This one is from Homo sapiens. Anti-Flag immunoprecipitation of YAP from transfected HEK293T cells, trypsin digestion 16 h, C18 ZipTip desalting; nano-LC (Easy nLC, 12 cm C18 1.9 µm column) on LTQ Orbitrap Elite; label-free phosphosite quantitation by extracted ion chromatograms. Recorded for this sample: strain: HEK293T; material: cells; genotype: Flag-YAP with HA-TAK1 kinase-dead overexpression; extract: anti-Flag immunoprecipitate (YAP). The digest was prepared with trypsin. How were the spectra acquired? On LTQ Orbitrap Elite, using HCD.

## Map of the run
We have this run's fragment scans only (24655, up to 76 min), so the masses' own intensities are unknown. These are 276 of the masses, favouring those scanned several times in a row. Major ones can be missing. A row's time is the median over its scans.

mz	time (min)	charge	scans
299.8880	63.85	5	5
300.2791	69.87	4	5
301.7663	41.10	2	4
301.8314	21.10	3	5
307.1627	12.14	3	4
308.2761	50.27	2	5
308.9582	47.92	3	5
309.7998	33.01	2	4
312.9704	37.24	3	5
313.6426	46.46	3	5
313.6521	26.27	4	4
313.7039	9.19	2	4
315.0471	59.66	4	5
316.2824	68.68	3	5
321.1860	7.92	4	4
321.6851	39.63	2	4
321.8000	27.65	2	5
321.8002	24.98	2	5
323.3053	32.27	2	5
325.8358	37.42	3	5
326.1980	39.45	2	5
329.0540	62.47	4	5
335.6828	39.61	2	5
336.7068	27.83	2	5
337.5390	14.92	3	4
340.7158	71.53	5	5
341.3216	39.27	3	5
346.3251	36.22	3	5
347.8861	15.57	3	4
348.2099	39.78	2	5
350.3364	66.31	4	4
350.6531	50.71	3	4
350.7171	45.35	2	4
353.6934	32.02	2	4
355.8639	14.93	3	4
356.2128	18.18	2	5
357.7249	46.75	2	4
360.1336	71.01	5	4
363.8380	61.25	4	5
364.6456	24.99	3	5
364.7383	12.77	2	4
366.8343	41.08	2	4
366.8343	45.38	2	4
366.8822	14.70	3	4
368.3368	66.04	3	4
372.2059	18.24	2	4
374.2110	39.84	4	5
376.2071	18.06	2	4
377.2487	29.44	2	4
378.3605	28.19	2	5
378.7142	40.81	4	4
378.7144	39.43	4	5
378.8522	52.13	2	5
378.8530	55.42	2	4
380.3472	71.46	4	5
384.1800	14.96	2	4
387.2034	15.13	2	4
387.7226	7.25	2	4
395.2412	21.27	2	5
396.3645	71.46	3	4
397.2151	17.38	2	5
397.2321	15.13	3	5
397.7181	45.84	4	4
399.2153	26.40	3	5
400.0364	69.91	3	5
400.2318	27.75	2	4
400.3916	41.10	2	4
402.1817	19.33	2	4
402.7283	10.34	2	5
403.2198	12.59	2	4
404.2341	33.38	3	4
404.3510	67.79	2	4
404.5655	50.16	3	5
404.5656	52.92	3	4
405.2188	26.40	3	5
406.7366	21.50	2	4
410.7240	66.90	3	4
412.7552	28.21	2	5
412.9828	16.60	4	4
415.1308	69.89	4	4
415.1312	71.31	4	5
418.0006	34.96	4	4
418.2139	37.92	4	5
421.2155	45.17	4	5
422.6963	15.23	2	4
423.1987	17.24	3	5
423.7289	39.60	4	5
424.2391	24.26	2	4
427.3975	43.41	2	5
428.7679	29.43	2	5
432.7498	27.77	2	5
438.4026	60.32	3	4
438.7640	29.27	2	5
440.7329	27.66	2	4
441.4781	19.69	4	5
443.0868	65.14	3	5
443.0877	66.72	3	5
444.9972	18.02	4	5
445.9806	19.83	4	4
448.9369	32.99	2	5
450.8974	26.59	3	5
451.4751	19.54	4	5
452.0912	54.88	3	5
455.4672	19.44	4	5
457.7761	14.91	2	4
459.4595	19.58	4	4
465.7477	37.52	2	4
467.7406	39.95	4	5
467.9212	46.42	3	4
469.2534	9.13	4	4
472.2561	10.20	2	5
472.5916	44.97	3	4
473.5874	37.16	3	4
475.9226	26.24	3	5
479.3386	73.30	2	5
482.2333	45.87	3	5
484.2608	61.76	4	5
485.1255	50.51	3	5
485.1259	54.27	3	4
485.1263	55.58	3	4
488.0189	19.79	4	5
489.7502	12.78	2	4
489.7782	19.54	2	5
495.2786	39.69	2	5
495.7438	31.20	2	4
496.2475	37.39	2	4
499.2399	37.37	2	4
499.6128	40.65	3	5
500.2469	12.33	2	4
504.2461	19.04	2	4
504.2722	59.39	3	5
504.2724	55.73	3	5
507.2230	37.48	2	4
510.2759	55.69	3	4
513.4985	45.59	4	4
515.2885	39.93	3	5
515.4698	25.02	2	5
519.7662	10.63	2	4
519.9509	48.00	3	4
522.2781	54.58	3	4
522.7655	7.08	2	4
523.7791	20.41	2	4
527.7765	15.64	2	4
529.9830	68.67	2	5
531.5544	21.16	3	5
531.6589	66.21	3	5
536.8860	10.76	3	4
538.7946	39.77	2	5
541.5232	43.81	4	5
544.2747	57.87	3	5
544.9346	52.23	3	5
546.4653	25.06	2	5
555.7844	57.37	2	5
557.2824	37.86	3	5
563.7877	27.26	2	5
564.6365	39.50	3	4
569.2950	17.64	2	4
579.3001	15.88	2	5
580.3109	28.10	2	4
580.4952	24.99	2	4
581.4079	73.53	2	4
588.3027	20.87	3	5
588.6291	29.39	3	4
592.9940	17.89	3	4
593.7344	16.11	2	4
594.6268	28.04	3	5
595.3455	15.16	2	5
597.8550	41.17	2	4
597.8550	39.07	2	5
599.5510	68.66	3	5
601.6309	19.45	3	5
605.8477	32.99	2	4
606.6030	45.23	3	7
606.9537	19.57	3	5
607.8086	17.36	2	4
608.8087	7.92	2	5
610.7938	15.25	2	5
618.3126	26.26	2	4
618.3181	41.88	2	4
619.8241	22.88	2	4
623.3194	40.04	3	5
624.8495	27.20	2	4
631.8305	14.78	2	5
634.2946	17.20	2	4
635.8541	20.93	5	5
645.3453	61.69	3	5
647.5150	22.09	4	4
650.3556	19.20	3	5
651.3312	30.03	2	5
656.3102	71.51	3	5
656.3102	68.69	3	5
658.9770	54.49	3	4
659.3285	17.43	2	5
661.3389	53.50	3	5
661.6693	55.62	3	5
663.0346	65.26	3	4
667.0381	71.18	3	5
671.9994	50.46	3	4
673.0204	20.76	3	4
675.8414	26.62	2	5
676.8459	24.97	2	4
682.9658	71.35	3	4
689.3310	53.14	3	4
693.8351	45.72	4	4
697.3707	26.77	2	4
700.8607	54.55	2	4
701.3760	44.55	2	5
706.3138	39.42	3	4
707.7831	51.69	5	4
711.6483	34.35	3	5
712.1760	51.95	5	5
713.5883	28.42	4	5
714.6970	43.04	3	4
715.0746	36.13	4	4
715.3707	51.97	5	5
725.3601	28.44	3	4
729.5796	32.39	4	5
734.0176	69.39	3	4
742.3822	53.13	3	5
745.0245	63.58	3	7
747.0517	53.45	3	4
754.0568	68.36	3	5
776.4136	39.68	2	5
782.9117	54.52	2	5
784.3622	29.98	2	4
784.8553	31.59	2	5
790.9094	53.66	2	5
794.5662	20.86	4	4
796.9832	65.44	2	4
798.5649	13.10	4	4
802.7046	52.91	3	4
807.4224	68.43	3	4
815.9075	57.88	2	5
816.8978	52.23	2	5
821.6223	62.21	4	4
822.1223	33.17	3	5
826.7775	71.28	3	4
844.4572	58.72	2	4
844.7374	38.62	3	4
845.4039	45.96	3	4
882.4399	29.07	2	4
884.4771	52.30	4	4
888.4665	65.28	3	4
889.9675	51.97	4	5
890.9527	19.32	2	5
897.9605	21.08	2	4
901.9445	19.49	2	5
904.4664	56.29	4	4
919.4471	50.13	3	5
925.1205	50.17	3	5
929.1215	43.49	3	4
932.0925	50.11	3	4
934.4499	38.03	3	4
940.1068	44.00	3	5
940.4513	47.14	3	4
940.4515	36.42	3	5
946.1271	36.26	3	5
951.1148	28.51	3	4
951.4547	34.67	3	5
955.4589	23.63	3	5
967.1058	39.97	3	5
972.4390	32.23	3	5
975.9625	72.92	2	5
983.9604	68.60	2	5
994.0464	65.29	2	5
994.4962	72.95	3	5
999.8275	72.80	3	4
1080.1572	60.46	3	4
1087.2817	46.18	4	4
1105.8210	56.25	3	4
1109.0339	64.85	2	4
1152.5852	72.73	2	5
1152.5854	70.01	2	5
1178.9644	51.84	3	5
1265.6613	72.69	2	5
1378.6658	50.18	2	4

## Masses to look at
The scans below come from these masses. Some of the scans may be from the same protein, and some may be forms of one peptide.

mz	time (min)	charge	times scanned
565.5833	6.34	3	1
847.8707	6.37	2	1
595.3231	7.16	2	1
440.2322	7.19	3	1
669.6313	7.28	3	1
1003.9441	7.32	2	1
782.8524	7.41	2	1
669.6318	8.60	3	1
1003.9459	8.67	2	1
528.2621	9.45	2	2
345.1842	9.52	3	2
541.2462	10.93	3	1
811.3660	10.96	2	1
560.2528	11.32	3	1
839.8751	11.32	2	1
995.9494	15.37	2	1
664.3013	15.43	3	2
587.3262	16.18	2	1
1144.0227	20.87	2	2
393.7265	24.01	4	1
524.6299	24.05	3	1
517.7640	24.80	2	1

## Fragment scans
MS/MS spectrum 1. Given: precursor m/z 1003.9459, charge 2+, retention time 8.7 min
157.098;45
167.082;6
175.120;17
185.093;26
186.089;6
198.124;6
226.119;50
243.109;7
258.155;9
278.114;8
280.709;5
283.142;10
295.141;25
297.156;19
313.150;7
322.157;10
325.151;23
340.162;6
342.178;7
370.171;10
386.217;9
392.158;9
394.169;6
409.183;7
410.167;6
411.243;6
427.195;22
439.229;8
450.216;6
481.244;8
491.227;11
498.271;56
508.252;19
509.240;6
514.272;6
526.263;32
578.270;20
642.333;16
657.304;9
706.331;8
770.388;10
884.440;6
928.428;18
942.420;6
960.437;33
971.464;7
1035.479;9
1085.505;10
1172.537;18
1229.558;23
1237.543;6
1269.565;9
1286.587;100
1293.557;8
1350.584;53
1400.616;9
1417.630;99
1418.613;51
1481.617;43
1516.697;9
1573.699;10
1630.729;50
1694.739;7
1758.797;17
Matched peaks: 1286.587 [y12-CH4SO+], 1417.630 [y13-CH4SO+], 498.271 [a6+], 1350.584 [y12+], 1630.729 [y16-CH4SO+], 157.098 [a2+], 1481.617 [y13+], 960.437 [y18++], 526.263 [b6+], 185.093 [b2+], 295.141 [b3-H2O+], 1229.558 [y11-CH4SO+], 427.195 [b5+], 578.270 [y4+], 508.252 [b6-H2O+], 928.428 [y18-CH4SO++], 1172.537 [y10-CH4SO+], 1758.797 [y17-CH4SO+], 175.120 [y1+], 642.333 [y5-CH4SO+], 283.142 [int. PQG], 770.388 [y6-CH4SO+], 322.157 [y2+], 1085.505 [y9-CH4SO+], 370.171 [b4+], 258.155 [y2-CH4SO+], 386.217 [y3-CH4SO+], 1035.479 [y8+], 657.304 [b7+], 1516.697 [y14-CH4SO+], 1293.557 [y11+], 706.331 [y5+], 439.229 [int. PQGGV], 971.464 [y8-CH4SO+], 243.109 [int. QGG], 342.178 [a4+], 1694.739 [y16+], 313.150 [b3+], 409.183 [b5-H2O+], 884.440 [y7-CH4SO+], 340.162 [int. PQGG], 167.082 [b2-H2O+], 450.216 [y3+], 514.272 [y4-CH4SO+], 410.167 [b5-NH3+], 509.240 [b6-NH3+]
Best hit: SPQGGVMGGSNSNQQQQM[Oxidation]R 0.99

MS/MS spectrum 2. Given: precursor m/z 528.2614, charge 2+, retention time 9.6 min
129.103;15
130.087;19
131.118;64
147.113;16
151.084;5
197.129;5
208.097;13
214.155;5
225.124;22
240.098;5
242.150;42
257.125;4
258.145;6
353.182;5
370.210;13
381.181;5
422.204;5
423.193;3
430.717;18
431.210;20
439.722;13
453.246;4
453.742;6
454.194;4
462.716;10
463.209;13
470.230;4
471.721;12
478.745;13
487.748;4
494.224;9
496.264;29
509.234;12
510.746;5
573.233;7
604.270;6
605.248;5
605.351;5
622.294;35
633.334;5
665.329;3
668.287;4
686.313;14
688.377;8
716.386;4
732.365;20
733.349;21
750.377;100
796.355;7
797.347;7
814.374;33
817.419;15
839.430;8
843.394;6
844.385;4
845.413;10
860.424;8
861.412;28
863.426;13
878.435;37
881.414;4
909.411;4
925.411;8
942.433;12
Matched peaks: nothing assigned
Best hit: no confident match

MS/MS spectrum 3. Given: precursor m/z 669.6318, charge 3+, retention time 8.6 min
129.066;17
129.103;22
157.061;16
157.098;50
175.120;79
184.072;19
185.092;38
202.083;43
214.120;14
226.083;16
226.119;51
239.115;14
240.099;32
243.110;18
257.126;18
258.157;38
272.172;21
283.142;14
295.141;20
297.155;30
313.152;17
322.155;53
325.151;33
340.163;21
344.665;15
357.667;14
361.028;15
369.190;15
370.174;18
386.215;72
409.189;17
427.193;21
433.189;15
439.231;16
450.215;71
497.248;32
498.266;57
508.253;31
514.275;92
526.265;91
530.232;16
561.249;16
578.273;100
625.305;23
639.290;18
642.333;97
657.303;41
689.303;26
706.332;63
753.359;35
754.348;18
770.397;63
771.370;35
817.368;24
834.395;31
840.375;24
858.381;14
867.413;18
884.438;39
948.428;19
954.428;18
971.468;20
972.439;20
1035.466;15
Same neutral mass as scan 1, in a different charge state and at about the same time. The peaks in common include that scan's b6+, b7+, y1+, y2+, y3+, y4+, y5+ and y8+.
Matched peaks: 578.273 [y4+], 642.333 [y5-CH4SO+], 514.275 [y4-CH4SO+], 526.265 [b6+], 175.120 [y1+], 386.215 [y3-CH4SO+], 450.215 [y3+], 706.332 [y5+], 770.397 [y6-CH4SO+], 498.266 [a6+], 322.155 [y2+], 226.119 [int. PQ], 157.098 [a2+], 202.083 [int. SN], 657.303 [b7+], 884.438 [y7-CH4SO+], 185.092 [b2+], 258.157 [y2-CH4SO+], 508.253 [b6-H2O+], 834.395 [y6+], 689.303 [y5-NH3+], 840.375 [b10-H2O+], 817.368 [y6-NH3+], 427.193 [b5+], 340.163 [int. PQGG], 971.468 [y8-CH4SO+], 295.141 [b3-H2O+], 948.428 [y7+], 184.072 [int. SN-H2O], 257.126 [int. QQ], 370.174 [b4+], 639.290 [b7-H2O+], 243.110 [int. NQ], 409.189 [b5-H2O+], 313.152 [b3+], 561.249 [y4-NH3+], 439.231 [int. PQGGV], 1035.466 [y8+], 433.189 [y3-NH3+], 283.142 [int. PQG], 858.381 [b10+], 214.120 [int. GGV]
Best hit: SPQGGVMGGSNSNQQQQM[Oxidation]R 0.99

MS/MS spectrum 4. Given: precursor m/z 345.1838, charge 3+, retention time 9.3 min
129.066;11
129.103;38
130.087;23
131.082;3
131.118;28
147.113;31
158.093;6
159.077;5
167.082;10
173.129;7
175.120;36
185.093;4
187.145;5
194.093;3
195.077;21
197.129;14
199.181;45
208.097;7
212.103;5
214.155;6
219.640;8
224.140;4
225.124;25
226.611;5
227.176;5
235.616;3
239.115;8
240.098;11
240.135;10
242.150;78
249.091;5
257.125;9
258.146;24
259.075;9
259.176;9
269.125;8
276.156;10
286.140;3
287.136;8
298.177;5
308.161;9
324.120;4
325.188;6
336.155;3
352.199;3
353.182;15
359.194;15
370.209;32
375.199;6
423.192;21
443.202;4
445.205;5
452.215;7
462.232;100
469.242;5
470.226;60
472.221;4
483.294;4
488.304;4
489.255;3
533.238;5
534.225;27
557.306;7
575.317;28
Matched peaks: 242.150 [b2+], 129.103 [y1-H2O+], 370.209 [b3+], 147.113 [y1+], 534.225 [y4-NH3+], 225.124 [b2-NH3+], 258.146 [y2-H2O+], 130.087 [y1-NH3+], 423.192 [y3+], 353.182 [b3-NH3+], 359.194 [y3-CH4SO+], 276.156 [y2+], 452.215 [y7-NH3++], 214.155 [a2+], 533.238 [y4-H2O+], 224.140 [b2-H2O+], 483.294 [b4+], 352.199 [b3-H2O+]
Best hit: LQQLQM[Oxidation]EK 0.99

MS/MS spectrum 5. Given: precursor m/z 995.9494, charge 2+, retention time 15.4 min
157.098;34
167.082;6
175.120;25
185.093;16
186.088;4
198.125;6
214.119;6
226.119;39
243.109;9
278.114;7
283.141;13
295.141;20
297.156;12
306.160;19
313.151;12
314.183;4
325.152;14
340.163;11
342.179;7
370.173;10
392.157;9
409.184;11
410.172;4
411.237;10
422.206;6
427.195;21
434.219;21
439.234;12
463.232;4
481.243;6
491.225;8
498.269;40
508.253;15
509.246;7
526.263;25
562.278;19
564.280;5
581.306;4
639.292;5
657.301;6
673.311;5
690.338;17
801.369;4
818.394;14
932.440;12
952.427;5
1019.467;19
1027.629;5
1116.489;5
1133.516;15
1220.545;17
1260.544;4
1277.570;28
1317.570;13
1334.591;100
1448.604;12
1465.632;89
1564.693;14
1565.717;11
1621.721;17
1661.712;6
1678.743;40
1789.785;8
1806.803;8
Compared with scan 3, this peptide measures about 15.99 Da lighter. The peaks in common include that scan's b2+, b3+, b4+, b5+, b6+, b7+ and y1+. Moved by the same mass: scan 3's y2+ to 306.160, y3+ to 434.219, y4+ to 562.278, y5+ to 690.338, y6+ to 818.394.
Matched peaks: 1334.591 [y12+], 1465.632 [y13+], 1678.743 [y16+], 498.269 [a6+], 226.119 [int. PQ], 157.098 [a2+], 1277.570 [y11+], 175.120 [y1+], 526.263 [b6+], 434.219 [y3+], 427.195 [b5+], 295.141 [b3-H2O+], 562.278 [y4+], 306.160 [y2+], 1019.467 [y8+], 690.338 [y5+], 1621.721 [y15+], 1220.545 [y10+], 185.093 [b2+], 1133.516 [y9+], 508.253 [b6-H2O+], 818.394 [y6+], 1564.693 [y14+], 1317.570 [y12-NH3+], 283.141 [int. PQG], 1448.604 [y13-NH3+], 439.234 [int. PQGGV], 932.440 [y7+], 313.151 [b3+], 340.163 [int. PQGG], 409.184 [b5-H2O+], 370.173 [b4+], 243.109 [int. NQ], 1806.803 [y17+], 1789.785 [y17-NH3+], 342.179 [a4+], 198.125 [int. PQ-CO], 657.301 [b7+], 167.082 [b2-H2O+], 214.119 [int. GGV], 1661.712 [y16-NH3+], 639.292 [y11++], 1116.489 [y9-NH3+], 952.427 [y18++], 673.311 [y5-NH3+], 410.172 [b5-NH3+], 186.088 [int. QG], 1260.544 [y11-NH3+], 801.369 [y6-NH3+]
Best hit: SPQGGVMGGSNSNQQQQMR 0.99

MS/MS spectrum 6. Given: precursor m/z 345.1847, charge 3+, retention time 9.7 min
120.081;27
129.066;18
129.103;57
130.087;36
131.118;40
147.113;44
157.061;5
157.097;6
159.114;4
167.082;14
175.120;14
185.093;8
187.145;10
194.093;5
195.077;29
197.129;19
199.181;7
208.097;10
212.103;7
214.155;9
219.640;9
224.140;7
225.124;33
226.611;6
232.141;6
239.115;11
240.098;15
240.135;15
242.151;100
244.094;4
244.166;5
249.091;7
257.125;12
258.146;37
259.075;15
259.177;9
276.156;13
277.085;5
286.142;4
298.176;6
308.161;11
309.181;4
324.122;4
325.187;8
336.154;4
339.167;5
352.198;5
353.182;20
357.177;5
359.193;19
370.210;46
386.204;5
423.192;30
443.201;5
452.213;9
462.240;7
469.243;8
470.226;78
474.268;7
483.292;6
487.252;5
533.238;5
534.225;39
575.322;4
Same precursor as scan 4 and at about the same time. Recurring here: that scan's b2+, b3+, b4+, y1+, y2+ and y3+.
Matched peaks: 242.151 [b2+], 129.103 [y1-H2O+], 370.210 [b3+], 147.113 [y1+], 534.225 [y4-NH3+], 258.146 [y2-H2O+], 130.087 [y1-NH3+], 225.124 [b2-NH3+], 423.192 [y3+], 353.182 [b3-NH3+], 359.193 [y3-CH4SO+], 259.075 [int. M[Oxidation]E-H2O], 276.156 [y2+], 257.125 [int. QQ], 214.155 [a2+], 452.213 [y7-NH3++], 224.140 [b2-H2O+], 249.091 [int. M[Oxidation]E-CO], 483.292 [b4+], 533.238 [y4-H2O+], 487.252 [y4-CH4SO+], 277.085 [int. M[Oxidation]E], 352.198 [b3-H2O+]
Best hit: LQQLQM[Oxidation]EK 0.99

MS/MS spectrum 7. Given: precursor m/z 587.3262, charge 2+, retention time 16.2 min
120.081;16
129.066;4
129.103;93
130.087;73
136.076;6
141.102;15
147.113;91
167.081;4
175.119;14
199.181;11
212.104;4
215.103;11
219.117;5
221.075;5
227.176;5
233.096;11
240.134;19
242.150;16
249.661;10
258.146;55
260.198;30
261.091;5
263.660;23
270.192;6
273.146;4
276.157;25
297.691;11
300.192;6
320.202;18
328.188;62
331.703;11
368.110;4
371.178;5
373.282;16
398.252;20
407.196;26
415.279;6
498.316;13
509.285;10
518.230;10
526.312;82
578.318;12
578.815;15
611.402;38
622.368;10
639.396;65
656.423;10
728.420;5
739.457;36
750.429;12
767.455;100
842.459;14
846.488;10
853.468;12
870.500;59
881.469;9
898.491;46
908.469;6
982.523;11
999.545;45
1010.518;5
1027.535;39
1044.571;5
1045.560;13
Matched peaks: 767.455 [b6+], 129.103 [y1-H2O+], 147.113 [y1+], 526.312 [b4+], 130.087 [y1-NH3+], 639.396 [b5+], 870.500 [a7+], 258.146 [y2-H2O+], 898.491 [b7+], 999.545 [a8+], 1027.535 [b8+], 611.402 [a5+], 739.457 [a6+], 407.196 [y3+], 276.157 [y2+], 263.660 [b4++], 398.252 [b3+], 320.202 [b5++], 242.150 [int. LQ], 578.815 [prec-NH3++], 498.316 [a4+], 578.318 [prec-H2O++], 750.429 [b6-NH3+], 233.096 [int. ME-CO], 509.285 [b4-NH3+], 518.230 [y4-NH3+], 622.368 [b5-NH3+], 881.469 [b7-NH3+], 270.192 [b2+], 1010.518 [b8-NH3+], 261.091 [int. ME]
Best hit: RLQQLQMEK 0.99

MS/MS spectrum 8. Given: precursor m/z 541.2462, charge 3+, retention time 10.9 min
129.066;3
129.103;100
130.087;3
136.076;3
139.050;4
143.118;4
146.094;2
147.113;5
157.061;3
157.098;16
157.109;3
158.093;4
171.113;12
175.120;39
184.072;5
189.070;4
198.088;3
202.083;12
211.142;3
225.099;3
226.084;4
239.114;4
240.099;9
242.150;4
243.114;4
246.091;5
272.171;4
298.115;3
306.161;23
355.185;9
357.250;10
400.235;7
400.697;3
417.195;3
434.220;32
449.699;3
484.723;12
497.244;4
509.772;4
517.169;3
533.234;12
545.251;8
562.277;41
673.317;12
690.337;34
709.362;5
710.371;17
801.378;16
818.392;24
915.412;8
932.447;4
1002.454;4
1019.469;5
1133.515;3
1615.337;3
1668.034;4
Against scan 5, this peptide measures about 369.17 Da lighter. Shared peaks include that scan's y2+, y3+, y4+, y5+, y6+, y7+, y8+ and y9+. Shifted by that mass: that scan's b6+ to 157.098 (b2+ here).
Matched peaks: 129.103 [a2+], 562.277 [y4+], 175.120 [y1+], 690.337 [y5+], 434.220 [y3+], 818.392 [y6+], 306.161 [y2+], 157.098 [b2+], 202.083 [int. SN], 673.317 [y5-NH3+], 915.412 [y7-NH3+], 545.251 [y4-NH3+], 184.072 [int. SN-H2O], 1019.469 [y8+], 246.091 [int. MGG], 932.447 [y7+], 189.070 [int. MG], 158.093 [y1-NH3+], 1002.454 [y8-NH3+], 1133.515 [y9+], 417.195 [y3-NH3+], 157.109 [y1-H2O+]
Best hit: GVMGGSNSNQQQQMR 0.99

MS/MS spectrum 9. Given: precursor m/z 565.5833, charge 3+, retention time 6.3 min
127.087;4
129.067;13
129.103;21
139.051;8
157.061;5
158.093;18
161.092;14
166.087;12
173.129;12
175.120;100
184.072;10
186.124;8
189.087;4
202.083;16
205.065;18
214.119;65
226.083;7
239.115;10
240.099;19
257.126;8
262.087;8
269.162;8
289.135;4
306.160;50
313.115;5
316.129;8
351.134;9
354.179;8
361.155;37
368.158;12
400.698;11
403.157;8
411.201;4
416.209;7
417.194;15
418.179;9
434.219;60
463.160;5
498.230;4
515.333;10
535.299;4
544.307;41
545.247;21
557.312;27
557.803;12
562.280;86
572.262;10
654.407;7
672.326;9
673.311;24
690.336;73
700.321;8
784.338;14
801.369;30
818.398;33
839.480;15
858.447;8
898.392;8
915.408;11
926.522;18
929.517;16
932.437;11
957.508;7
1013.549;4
Against scan 8, this peptide measures about 73.01 Da heavier. Recurring here: scan 8's y1+, y2+, y3+, y4+, y5+, y6+ and y7+.
Matched peaks: 175.120 [y1+], 562.280 [y4+], 690.336 [y5+], 214.119 [b3+], 434.219 [y3+], 306.160 [y2+], 361.155 [b4+], 818.398 [y6+], 801.369 [y6-NH3+], 673.311 [y5-NH3+], 545.247 [y4-NH3+], 158.093 [y1-NH3+], 205.065 [int. M[Oxidation]G], 202.083 [int. SN], 417.194 [y3-NH3+], 932.437 [y7+], 915.408 [y7-NH3+], 184.072 [int. SN-H2O], 418.179 [b5+], 262.087 [int. M[Oxidation]GG], 257.126 [int. QQ], 354.179 [b5-CH4SO+], 186.124 [a3+], 403.157 [int. SNSN], 416.209 [y3-H2O+], 289.135 [y2-NH3+], 498.230 [b7-CH4SO+], 411.201 [b6-CH4SO+]
Best hit: GGVM[Oxidation]GGSNSNQQQQMR 0.99

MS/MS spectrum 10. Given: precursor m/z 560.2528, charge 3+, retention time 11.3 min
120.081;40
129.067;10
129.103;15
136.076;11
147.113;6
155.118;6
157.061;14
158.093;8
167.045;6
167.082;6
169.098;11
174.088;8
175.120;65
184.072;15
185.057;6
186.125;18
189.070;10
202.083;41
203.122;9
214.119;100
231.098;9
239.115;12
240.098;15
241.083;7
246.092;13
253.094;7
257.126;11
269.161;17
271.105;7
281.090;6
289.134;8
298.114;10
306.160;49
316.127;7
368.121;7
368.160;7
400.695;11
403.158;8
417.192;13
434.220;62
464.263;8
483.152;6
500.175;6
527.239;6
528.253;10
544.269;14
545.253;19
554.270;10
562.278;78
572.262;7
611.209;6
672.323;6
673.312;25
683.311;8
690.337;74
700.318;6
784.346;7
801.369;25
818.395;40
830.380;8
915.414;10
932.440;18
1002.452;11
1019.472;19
Against scan 9, the neutral mass is about 15.99 Da lighter. Recurring here: scan 9's b3+, y1+, y2+, y3+, y4+, y5+, y6+ and y7+.
Matched peaks: 214.119 [b3+], 562.278 [y4+], 690.337 [y5+], 175.120 [y1+], 434.220 [y3+], 306.160 [y2+], 202.083 [int. SN], 818.395 [y6+], 801.369 [y6-NH3+], 673.312 [y5-NH3+], 545.253 [y4-NH3+], 1019.472 [y8+], 186.125 [a3+], 932.440 [y7+], 184.072 [int. SN-H2O], 544.269 [y4-H2O+], 417.192 [y3-NH3+], 246.092 [int. MGG], 1002.452 [y8-NH3+], 257.126 [int. QQ], 189.070 [int. MG], 298.114 [int. NSN-H2O], 915.414 [y7-NH3+], 403.158 [int. SNSN], 158.093 [y1-NH3+], 289.134 [y2-NH3+], 174.088 [int. SN-CO], 316.127 [int. NSN]
Best hit: GGVMGGSNSNQQQQMR 0.99

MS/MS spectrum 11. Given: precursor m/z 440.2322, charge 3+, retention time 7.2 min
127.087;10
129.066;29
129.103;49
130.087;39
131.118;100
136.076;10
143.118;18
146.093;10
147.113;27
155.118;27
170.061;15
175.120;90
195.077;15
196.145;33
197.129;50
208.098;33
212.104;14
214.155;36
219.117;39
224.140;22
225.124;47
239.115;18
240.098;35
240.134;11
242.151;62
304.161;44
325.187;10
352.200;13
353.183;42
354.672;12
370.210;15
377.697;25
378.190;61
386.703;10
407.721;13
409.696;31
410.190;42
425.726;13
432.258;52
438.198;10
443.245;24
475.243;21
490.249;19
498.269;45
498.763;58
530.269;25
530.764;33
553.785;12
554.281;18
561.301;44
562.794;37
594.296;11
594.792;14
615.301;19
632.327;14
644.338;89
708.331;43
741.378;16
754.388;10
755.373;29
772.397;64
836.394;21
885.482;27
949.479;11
Relative to scan 6, this peptide measures about 285.14 Da heavier. Shared peaks include that scan's b2+ and b3+. Moved by the same mass: that scan's y1+ to 432.258 (y3+ here), y2+ to 561.301 (y4+ here), y3+ to 708.331 (y5+ here).
Matched peaks: 175.120 [y1+], 644.338 [y5-CH4SO+], 772.397 [y6-CH4SO+], 242.151 [b2+], 432.258 [y3+], 225.124 [b2-NH3+], 498.269 [int. QQLQ], 561.301 [y4+], 304.161 [y2+], 708.331 [y5+], 353.183 [b3-NH3+], 410.190 [y6-NH3++], 214.155 [a2+], 530.764 [y8-NH3++], 409.696 [y6-H2O++], 885.482 [y7-CH4SO+], 530.269 [y8-H2O++], 443.245 [y7-CH4SO++], 224.140 [b2-H2O+], 475.243 [y7++], 836.394 [y6+], 370.210 [b3+], 594.792 [y9-NH3++], 352.200 [b3-H2O+], 354.672 [y5++], 949.479 [y7+], 594.296 [y9-H2O++]
Best hit: LQQLQM[Oxidation]EKER 0.99

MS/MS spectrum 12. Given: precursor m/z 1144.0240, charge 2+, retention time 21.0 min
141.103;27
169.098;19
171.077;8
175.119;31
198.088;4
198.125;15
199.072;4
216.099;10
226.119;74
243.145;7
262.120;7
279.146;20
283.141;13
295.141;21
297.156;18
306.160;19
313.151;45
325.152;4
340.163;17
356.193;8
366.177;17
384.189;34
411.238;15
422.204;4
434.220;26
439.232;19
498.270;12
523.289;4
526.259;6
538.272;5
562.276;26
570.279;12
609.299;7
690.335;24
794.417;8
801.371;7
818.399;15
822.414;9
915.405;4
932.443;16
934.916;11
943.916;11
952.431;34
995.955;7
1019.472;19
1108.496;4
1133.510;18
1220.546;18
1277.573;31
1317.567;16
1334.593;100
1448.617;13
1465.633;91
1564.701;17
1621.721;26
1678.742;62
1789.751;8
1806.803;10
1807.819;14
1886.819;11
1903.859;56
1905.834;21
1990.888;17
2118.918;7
Compared with scan 5, this peptide measures about 296.15 Da heavier. Shared peaks include that scan's y11+, y12+, y13+, y14+, y15+, y16+, y17+ and y18++. Shifted by that mass: that scan's b3+ to 609.299 (b6+ here), b6+ to 822.414 (b9+ here).
Matched peaks: 1334.593 [y12+], 1465.633 [y13+], 226.119 [int. PQ], 1678.742 [y16+], 1903.859 [y18+], 313.151 [int. PQS], 384.189 [b4+], 952.431 [y18++], 175.119 [y1+], 1277.573 [y11+], 141.103 [a2+], 562.276 [y4+], 1621.721 [y15+], 434.220 [y3+], 690.335 [y5+], 295.141 [int. PQS-H2O], 279.146 [b3-H2O+], 1019.472 [y8+], 439.232 [int. PQGGV], 169.098 [b2+], 306.160 [y2+], 297.156 [b3+], 1220.546 [y10+], 1133.510 [y9+], 1990.888 [y19+], 340.163 [int. PQGG], 366.177 [b4-H2O+], 1564.701 [y14+], 1317.567 [y12-NH3+], 932.443 [y7+], 198.125 [int. PQ-CO], 818.399 [y6+], 1807.819 [y17+ 13C], 1448.617 [y13-NH3+], 283.141 [int. PQG], 943.916 [y18-NH3++], 1886.819 [y18-NH3+], 216.099 [int. QS], 1806.803 [y17+], 822.414 [b9+], 356.193 [a4+], 794.417 [a9+], 609.299 [b6+], 995.955 [y19++], 801.371 [y6-NH3+], 198.088 [int. QS-H2O], 1108.496 [y21++], 915.405 [y7-NH3+]
Best hit: APQSPQGGVMGGSNSNQQQQMR 0.99

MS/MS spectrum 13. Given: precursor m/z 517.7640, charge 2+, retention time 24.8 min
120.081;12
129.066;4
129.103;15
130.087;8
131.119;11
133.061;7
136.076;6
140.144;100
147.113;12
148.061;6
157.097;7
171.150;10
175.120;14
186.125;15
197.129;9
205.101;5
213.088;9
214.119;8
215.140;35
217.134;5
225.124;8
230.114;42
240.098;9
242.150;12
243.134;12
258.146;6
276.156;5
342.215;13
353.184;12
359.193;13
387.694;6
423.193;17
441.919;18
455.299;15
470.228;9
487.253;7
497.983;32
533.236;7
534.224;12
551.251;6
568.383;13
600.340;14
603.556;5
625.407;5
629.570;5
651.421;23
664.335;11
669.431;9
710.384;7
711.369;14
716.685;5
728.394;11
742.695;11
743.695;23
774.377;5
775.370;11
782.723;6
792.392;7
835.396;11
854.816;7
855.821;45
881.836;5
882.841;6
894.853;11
Against scan 6, this peptide measures about 0.98 Da heavier. Shared peaks include that scan's y1+, y2+ and y3+. Shifted by that mass: that scan's b2+ to 243.134.
Matched peaks: 215.140 [a2+], 423.193 [y3+], 129.103 [y1-H2O+], 600.340 [y5-CH4SO+], 359.193 [y3-CH4SO+], 534.224 [y4-NH3+], 147.113 [y1+], 353.184 [b3-H2O+], 243.134 [b2+], 664.335 [y5+], 728.394 [y6-CH4SO+], 775.370 [y6-NH3+], 130.087 [y1-NH3+], 225.124 [b2-H2O+], 533.236 [y4-H2O+], 792.392 [y6+], 487.253 [y4-CH4SO+], 551.251 [y4+], 258.146 [y2-H2O+], 387.694 [y6-H2O++], 276.156 [y2+], 774.377 [y6-H2O+]
Best hit: LQ[Deamidated]QLQM[Oxidation]EK 0.95

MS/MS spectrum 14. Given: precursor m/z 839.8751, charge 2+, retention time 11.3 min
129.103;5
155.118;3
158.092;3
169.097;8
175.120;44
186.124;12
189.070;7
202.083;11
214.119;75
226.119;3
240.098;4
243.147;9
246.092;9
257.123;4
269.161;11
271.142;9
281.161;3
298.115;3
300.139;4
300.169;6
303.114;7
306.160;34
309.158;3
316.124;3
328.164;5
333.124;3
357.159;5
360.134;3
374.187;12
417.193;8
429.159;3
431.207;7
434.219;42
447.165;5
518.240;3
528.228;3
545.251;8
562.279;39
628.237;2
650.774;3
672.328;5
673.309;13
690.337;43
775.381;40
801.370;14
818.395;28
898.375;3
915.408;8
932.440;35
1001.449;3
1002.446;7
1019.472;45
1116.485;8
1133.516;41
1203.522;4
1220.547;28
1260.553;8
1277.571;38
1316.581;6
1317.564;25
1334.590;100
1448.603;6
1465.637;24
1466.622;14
Same neutral mass as scan 10, at another charge and at about the same time. Recurring here: that scan's y1+, y2+, y3+, y4+, y5+, y6+, y7+ and y8+.
Matched peaks: 1334.590 [y12+], 214.119 [b3+], 1019.472 [y8+], 175.120 [y1+], 690.337 [y5+], 434.219 [y3+], 1133.516 [y9+], 562.279 [y4+], 1277.571 [y11+], 932.440 [y7+], 306.160 [y2+], 818.395 [y6+], 1220.547 [y10+], 1317.564 [y12-NH3+], 1465.637 [y13+], 801.370 [y6-NH3+], 673.309 [y5-NH3+], 186.124 [a3+], 202.083 [int. SN], 246.092 [int. MGG], 915.408 [y7-NH3+], 1260.553 [y11-NH3+], 417.193 [y3-NH3+], 1116.485 [y9-NH3+], 545.251 [y4-NH3+], 189.070 [int. MG], 1002.446 [y8-NH3+], 1316.581 [y12-H2O+], 1448.603 [y13-NH3+], 1203.522 [y10-NH3+], 257.123 [int. QQ], 528.228 [b7-H2O+], 333.124 [int. MGGS], 316.124 [int. NSN], 158.092 [y1-NH3+], 298.115 [int. NSN-H2O]
Best hit: GGVMGGSNSNQQQQMR 0.99

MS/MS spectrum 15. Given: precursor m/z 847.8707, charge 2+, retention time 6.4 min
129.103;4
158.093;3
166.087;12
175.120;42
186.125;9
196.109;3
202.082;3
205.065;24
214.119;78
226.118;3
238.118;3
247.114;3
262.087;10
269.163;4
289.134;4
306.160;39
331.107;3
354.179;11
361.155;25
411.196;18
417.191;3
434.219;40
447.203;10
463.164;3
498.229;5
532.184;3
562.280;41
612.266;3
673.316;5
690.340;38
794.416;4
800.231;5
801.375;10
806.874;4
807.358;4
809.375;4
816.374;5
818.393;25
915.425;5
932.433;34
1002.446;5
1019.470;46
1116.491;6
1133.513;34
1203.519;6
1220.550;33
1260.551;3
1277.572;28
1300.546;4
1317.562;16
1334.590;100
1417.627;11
Same neutral mass as scan 9, in a different charge state and at about the same time. The peaks in common include that scan's b4+, y1+, y2+, y3+, y4+, y5+, y6+ and y7+.
Matched peaks: 1334.590 [y12+], 214.119 [b3+], 1019.470 [y8+], 175.120 [y1+], 562.280 [y4+], 434.219 [y3+], 306.160 [y2+], 690.340 [y5+], 1133.513 [y9+], 932.433 [y7+], 1220.550 [y10+], 1277.572 [y11+], 818.393 [y6+], 361.155 [b4+], 205.065 [int. M[Oxidation]G], 411.196 [b6-CH4SO+], 1317.562 [y12-NH3+], 354.179 [b5-CH4SO+], 1417.627 [y13-CH4SO+], 262.087 [int. M[Oxidation]GG], 801.375 [y6-NH3+], 186.125 [a3+], 1203.519 [y10-NH3+], 1116.491 [y9-NH3+], 1002.446 [y8-NH3+], 498.229 [b7-CH4SO+], 673.316 [y5-NH3+], 289.134 [y2-NH3+], 1260.551 [y11-NH3+], 158.093 [y1-NH3+], 247.114 [int. VM[Oxidation]], 202.082 [int. SN], 196.109 [b3-H2O+], 417.191 [y3-NH3+]
Best hit: GGVM[Oxidation]GGSNSNQQQQMR 0.99

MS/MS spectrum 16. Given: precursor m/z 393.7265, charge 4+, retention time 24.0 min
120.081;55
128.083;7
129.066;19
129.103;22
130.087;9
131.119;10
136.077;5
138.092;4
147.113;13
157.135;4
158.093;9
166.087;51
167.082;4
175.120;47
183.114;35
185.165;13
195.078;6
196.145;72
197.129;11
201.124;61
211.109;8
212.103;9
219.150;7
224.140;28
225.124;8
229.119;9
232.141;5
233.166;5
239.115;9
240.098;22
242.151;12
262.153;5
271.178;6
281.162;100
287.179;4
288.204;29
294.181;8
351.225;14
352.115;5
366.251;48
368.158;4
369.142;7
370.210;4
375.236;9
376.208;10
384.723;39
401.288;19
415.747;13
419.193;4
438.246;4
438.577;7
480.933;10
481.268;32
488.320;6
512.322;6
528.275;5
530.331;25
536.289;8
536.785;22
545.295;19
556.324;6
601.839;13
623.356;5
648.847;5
Relative to scan 11, the neutral mass is about 253.20 Da heavier. Recurring here: that scan's b2+, b3+ and y1+. Shifted by that mass, divided by the ion's charge: scan 11's y5++ to 481.268 (y7++ here), y7++ to 601.839 (y9++ here).
Matched peaks: 175.120 [y1+], 481.268 [y7++], 288.204 [y2+], 224.140 [b2-H2O+], 536.785 [y8-NH3++], 545.295 [y8++], 351.225 [y5++], 601.839 [y9++], 415.747 [y6++], 242.151 [b2+], 158.093 [y1-NH3+], 536.289 [y8-H2O++], 225.124 [b2-NH3+], 271.178 [y2-NH3+], 556.324 [y4-NH3+], 287.179 [y4++], 370.210 [b3+]
Best hit: LQQLQMEKERLR 0.90

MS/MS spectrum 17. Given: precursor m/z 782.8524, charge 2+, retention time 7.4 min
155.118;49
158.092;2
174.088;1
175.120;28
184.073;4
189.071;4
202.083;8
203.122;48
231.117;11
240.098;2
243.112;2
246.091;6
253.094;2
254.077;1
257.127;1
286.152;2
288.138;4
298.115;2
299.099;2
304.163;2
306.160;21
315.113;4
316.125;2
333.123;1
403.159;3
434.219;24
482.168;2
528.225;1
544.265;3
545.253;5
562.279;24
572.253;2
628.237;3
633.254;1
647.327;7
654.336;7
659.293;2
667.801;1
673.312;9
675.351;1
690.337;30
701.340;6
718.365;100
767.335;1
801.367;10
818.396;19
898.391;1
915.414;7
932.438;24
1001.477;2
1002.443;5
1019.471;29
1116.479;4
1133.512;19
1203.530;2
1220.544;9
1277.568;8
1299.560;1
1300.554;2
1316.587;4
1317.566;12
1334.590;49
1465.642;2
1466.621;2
Compared with scan 8, this peptide measures about 57.03 Da lighter. Shared peaks include that scan's y2+, y3+, y4+, y5+, y6+, y7+, y8+ and y9+.
Matched peaks: 1334.590 [y12+], 203.122 [a2+], 690.337 [y5+], 1019.471 [y8+], 175.120 [y1+], 562.279 [y4+], 434.219 [y3+], 932.438 [y7+], 306.160 [y2+], 1133.512 [y9+], 818.396 [y6+], 1317.566 [y12-NH3+], 231.117 [b2+], 801.367 [y6-NH3+], 1220.544 [y10+], 673.312 [y5-NH3+], 202.083 [int. SN], 1277.568 [y11+], 915.414 [y7-NH3+], 246.091 [int. MGG], 545.253 [y4-NH3+], 1002.443 [y8-NH3+], 288.138 [b3+], 189.071 [int. MG], 184.073 [int. SN-H2O], 1116.479 [y9-NH3+], 1316.587 [y12-H2O+], 544.265 [y4-H2O+], 403.159 [int. SNSN], 1465.642 [y13+], 298.115 [int. NSN-H2O], 243.112 [int. NQ], 158.092 [y1-NH3+], 316.125 [int. NSN], 1203.530 [y10-NH3+], 333.123 [int. MGGS], 528.225 [b6-H2O+], 174.088 [int. SN-CO], 667.801 [y12++], 257.127 [int. QQ]
Best hit: VMGGSNSNQQQQMR 0.99

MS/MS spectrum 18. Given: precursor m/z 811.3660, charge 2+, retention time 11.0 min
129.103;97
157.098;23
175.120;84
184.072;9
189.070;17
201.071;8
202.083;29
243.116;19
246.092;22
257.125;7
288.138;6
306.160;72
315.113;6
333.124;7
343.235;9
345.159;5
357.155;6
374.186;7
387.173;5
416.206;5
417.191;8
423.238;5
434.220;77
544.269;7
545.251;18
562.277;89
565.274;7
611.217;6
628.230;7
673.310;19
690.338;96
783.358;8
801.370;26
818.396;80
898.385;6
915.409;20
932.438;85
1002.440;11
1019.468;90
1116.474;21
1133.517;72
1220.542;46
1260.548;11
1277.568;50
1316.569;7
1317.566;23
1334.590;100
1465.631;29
Same neutral mass as scan 8, at another charge and at about the same time. Shared peaks include that scan's y2+, y3+, y4+, y5+, y6+, y7+, y8+ and y9+.
Matched peaks: 1334.590 [y12+], 129.103 [a2+], 690.338 [y5+], 1019.468 [y8+], 562.277 [y4+], 932.438 [y7+], 175.120 [y1+], 818.396 [y6+], 434.220 [y3+], 306.160 [y2+], 1133.517 [y9+], 1277.568 [y11+], 1220.542 [y10+], 202.083 [int. SN], 1465.631 [y13+], 801.370 [y6-NH3+], 157.098 [b2+], 1317.566 [y12-NH3+], 246.092 [int. MGG], 915.409 [y7-NH3+], 673.310 [y5-NH3+], 545.251 [y4-NH3+], 189.070 [int. MG], 1002.440 [y8-NH3+], 1260.548 [y11-NH3+], 184.072 [int. SN-H2O], 417.191 [y3-NH3+], 333.124 [int. MGGS], 544.269 [y4-H2O+], 257.125 [int. QQ], 1316.569 [b13+], 288.138 [b3+], 345.159 [b4+], 416.206 [y3-H2O+]
Best hit: GVMGGSNSNQQQQMR 0.99

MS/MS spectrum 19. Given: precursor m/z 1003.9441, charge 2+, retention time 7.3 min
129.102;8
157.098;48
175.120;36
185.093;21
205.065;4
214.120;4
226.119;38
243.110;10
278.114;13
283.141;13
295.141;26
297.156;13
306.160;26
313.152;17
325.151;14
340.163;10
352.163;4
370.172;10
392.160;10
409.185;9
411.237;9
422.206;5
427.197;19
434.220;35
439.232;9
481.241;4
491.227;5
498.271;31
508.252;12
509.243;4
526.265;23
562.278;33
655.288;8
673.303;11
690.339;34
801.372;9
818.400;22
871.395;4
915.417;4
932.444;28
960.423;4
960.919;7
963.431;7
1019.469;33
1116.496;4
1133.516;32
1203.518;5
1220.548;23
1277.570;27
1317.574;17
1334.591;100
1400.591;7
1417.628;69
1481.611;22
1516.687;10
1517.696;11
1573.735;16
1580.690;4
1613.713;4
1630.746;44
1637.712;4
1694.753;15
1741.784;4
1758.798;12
Same neutral mass as scan 3, in a different charge state. A modification may sit on another residue here, which would move the fragments between the two sites. Shared peaks include scan 3's b2+, b3+, b4+, b5+, b6+ and y1+.
Matched peaks: 1334.591 [y12+], 1417.628 [y13-CH4SO+], 157.098 [a2+], 1630.746 [y16-CH4SO+], 226.119 [int. PQ], 175.120 [y1+], 434.220 [y3+], 690.339 [y5+], 562.278 [y4+], 1019.469 [y8+], 1133.516 [y9+], 498.271 [a6+], 932.444 [y7+], 1277.570 [y11+], 306.160 [y2+], 295.141 [b3-H2O+], 1220.548 [y10+], 526.265 [b6+], 1481.611 [y13+], 818.400 [y6+], 185.093 [b2+], 427.197 [b5+], 313.152 [b3+], 1317.574 [b14+], 1694.753 [y16+], 283.141 [int. PQG], 508.252 [b6-H2O+], 1758.798 [y17-CH4SO+], 673.303 [b7+], 243.110 [int. NQ], 370.172 [b4+], 340.163 [int. PQGG], 439.232 [int. PQGGV], 409.185 [b5-H2O+], 801.372 [y6-NH3+], 655.288 [b7-H2O+], 960.919 [y18++ 13C], 1203.518 [y10-NH3+], 960.423 [y18++], 352.163 [b4-H2O+], 214.120 [int. GGV], 1116.496 [y9-NH3+], 509.243 [b6-NH3+], 1637.712 [y15+], 915.417 [y7-NH3+], 205.065 [int. M[Oxidation]G], 1580.690 [y14+]
Best hit: SPQGGVM[Oxidation]GGSNSNQQQQMR 0.99

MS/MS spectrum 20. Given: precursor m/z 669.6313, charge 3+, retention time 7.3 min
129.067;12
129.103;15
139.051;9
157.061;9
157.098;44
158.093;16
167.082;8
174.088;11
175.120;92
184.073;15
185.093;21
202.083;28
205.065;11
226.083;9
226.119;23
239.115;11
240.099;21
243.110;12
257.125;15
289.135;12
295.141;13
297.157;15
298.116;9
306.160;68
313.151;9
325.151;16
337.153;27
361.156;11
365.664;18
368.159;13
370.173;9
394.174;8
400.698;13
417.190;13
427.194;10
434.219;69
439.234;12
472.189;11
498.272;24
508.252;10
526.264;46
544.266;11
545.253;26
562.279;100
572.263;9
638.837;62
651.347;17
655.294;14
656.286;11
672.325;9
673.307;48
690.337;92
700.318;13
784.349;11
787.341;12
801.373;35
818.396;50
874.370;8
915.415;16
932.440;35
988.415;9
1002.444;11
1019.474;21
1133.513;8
The same precursor as scan 3. A modification may sit on another residue here, which would move the fragments between the two sites. Shared peaks include that scan's b2+, b3+, b4+, b5+, b6+ and y1+.
Matched peaks: 562.279 [y4+], 690.337 [y5+], 175.120 [y1+], 434.219 [y3+], 306.160 [y2+], 818.396 [y6+], 526.264 [b6+], 157.098 [a2+], 932.440 [y7+], 801.373 [y6-NH3+], 202.083 [int. SN], 545.253 [y4-NH3+], 498.272 [a6+], 226.119 [int. PQ], 185.093 [b2+], 1019.474 [y8+], 158.093 [y1-NH3+], 915.415 [y7-NH3+], 184.073 [int. SN-H2O], 257.125 [int. QQ], 655.294 [b7-H2O+], 295.141 [b3-H2O+], 417.190 [y3-NH3+], 243.110 [int. NQ], 787.341 [b9+], 289.135 [y2-NH3+], 439.234 [int. PQGGV], 361.156 [int. GGVM[Oxidation]], 205.065 [int. M[Oxidation]G], 174.088 [int. SN-CO], 1002.444 [y8-NH3+], 544.266 [y4-H2O+], 427.194 [b5+], 508.252 [b6-H2O+], 988.415 [b11+], 370.173 [b4+], 313.151 [b3+], 874.370 [b10+], 1133.513 [y9+], 167.082 [b2-H2O+]
Best hit: SPQGGVM[Oxidation]GGSNSNQQQQMR 0.98

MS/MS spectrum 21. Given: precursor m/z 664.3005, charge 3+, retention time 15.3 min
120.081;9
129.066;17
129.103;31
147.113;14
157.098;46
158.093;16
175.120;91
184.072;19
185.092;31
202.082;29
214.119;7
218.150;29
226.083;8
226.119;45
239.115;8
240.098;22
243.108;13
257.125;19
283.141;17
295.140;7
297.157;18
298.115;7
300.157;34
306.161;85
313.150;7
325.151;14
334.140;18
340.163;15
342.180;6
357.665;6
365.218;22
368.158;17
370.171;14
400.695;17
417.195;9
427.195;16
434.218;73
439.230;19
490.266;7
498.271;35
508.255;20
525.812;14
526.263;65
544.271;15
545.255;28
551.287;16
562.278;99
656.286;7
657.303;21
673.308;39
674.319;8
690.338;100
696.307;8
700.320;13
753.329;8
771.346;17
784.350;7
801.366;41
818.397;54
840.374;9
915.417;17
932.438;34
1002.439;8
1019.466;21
Same neutral mass as scan 5, at another charge and at about the same time. Shared peaks include that scan's y1+, y2+, y3+, y4+, y5+, y6+, y7+ and y8+.
Matched peaks: 690.338 [y5+], 562.278 [y4+], 175.120 [y1+], 306.161 [y2+], 434.218 [y3+], 526.263 [b6+], 818.397 [y6+], 157.098 [a2+], 226.119 [int. PQ], 801.366 [y6-NH3+], 673.308 [y5-NH3+], 498.271 [a6+], 932.438 [y7+], 185.092 [b2+], 202.082 [int. SN], 545.255 [y4-NH3+], 1019.466 [y8+], 657.303 [b7+], 508.255 [b6-H2O+], 439.230 [int. PQGGV], 184.072 [int. SN-H2O], 257.125 [int. QQ], 771.346 [b9+], 283.141 [int. PQG], 915.417 [y7-NH3+], 427.195 [b5+], 158.093 [y1-NH3+], 340.163 [int. PQGG], 544.271 [y4-H2O+], 370.171 [b4+], 243.108 [int. NQ], 840.374 [b10-H2O+], 417.195 [y3-NH3+], 753.329 [b9-H2O+], 1002.439 [y8-NH3+], 696.307 [b8-H2O+], 214.119 [int. GGV], 313.150 [b3+], 295.140 [b3-H2O+], 342.180 [a4+]
Best hit: SPQGGVMGGSNSNQQQQMR 0.99

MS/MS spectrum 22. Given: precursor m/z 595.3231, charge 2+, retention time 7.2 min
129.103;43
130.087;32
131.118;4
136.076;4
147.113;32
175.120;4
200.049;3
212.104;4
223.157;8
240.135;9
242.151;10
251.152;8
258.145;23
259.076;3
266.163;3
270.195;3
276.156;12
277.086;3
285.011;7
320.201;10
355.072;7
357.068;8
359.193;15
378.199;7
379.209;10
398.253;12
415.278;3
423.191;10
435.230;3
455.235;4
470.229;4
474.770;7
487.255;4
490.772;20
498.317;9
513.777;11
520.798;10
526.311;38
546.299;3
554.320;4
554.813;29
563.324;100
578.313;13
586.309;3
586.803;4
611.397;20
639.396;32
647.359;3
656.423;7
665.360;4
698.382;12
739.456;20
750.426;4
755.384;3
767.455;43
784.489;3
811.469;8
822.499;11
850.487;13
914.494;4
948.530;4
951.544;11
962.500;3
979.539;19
Against scan 7, the neutral mass is about 15.99 Da heavier. Shared peaks include scan 7's b2+, b3+, b4+, b5+, b5++, b6+, y1+ and y2+. Shifted by that mass: that scan's b7+ to 914.494, y3+ to 423.191.
Matched peaks: 563.324 [prec-CH4SO++], 767.455 [b6+], 129.103 [y1-H2O+], 526.311 [b4+], 147.113 [y1+], 639.396 [b5+], 130.087 [y1-NH3+], 258.145 [y2-H2O+], 611.397 [a5+], 739.456 [a6+], 979.539 [b8-CH4SO+], 359.193 [y3-CH4SO+], 850.487 [b7-CH4SO+], 398.253 [b3+], 276.156 [y2+], 320.201 [b5++], 423.191 [y3+], 498.317 [a4+], 487.255 [y4-CH4SO+], 750.426 [b6-NH3+], 914.494 [b7+], 270.195 [b2+]
Best hit: RLQQLQM[Oxidation]EK 0.99

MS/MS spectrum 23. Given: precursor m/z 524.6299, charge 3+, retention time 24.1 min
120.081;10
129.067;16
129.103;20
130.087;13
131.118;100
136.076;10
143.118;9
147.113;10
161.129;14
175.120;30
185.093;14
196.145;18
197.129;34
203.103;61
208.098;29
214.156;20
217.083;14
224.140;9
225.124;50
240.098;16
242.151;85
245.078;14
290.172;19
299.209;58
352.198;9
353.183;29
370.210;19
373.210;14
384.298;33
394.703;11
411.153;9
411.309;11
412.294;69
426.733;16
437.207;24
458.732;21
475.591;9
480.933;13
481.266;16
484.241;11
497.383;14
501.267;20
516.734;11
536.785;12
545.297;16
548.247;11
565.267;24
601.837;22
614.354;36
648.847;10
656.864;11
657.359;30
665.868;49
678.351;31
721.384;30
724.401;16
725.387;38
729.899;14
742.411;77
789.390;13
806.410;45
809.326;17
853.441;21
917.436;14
Same neutral mass as scan 16, at another charge and at about the same time. Shared peaks include scan 16's b2+, b3+, y1+, y7++, y8++ and y9++.
Matched peaks: 242.151 [b2+], 225.124 [b2-NH3+], 665.868 [y10++], 657.359 [y10-NH3++], 721.384 [y11-NH3++], 175.120 [y1+], 353.183 [b3-NH3+], 601.837 [y9++], 214.156 [a2+], 370.210 [b3+], 545.297 [y8++], 481.266 [y7++], 729.899 [y11++], 536.785 [y8-NH3++], 656.864 [y10-H2O++], 224.140 [b2-H2O+], 352.198 [b3-H2O+]
Best hit: LQQLQMEKERLR 0.99

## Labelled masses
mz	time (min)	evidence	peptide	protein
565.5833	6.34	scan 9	GGVM[Oxidation]GGSNSNQQQQMR	YAP1
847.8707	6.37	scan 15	GGVM[Oxidation]GGSNSNQQQQMR	YAP1
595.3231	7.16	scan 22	RLQQLQM[Oxidation]EK	YAP1
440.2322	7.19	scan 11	LQQLQM[Oxidation]EKER	YAP1
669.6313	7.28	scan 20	SPQGGVM[Oxidation]GGSNSNQQQQMR	YAP1
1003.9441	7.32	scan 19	SPQGGVM[Oxidation]GGSNSNQQQQMR	YAP1
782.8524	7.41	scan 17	VMGGSNSNQQQQMR	YAP1
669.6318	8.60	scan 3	SPQGGVMGGSNSNQQQQM[Oxidation]R	YAP1
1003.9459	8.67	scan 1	SPQGGVMGGSNSNQQQQM[Oxidation]R	YAP1
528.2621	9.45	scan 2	no label	-
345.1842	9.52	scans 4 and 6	LQQLQM[Oxidation]EK	YAP1
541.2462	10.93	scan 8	GVMGGSNSNQQQQMR	YAP1
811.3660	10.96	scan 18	GVMGGSNSNQQQQMR	YAP1
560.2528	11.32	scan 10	GGVMGGSNSNQQQQMR	YAP1
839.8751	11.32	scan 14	GGVMGGSNSNQQQQMR	YAP1
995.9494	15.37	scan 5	SPQGGVMGGSNSNQQQQMR	YAP1
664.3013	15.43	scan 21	SPQGGVMGGSNSNQQQQMR	YAP1
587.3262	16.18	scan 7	RLQQLQMEK	YAP1
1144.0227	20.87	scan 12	APQSPQGGVMGGSNSNQQQQMR	YAP1
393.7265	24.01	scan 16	LQQLQMEKERLR	YAP1
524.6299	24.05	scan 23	LQQLQMEKERLR	YAP1
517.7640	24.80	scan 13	LQ[Deamidated]QLQM[Oxidation]EK	YAP1

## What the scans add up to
- Scans 1, 3, 4, 5, 6, 7, 8, 9, 10, 11, 12, 13, 14, 15, 16, 17, 18, 19, 20, 21, 22 and 23: 9 peptides of Transcriptional coactivator YAP1 (YAP1, P46937). These scans cover residues 286-319 of its 504 residues.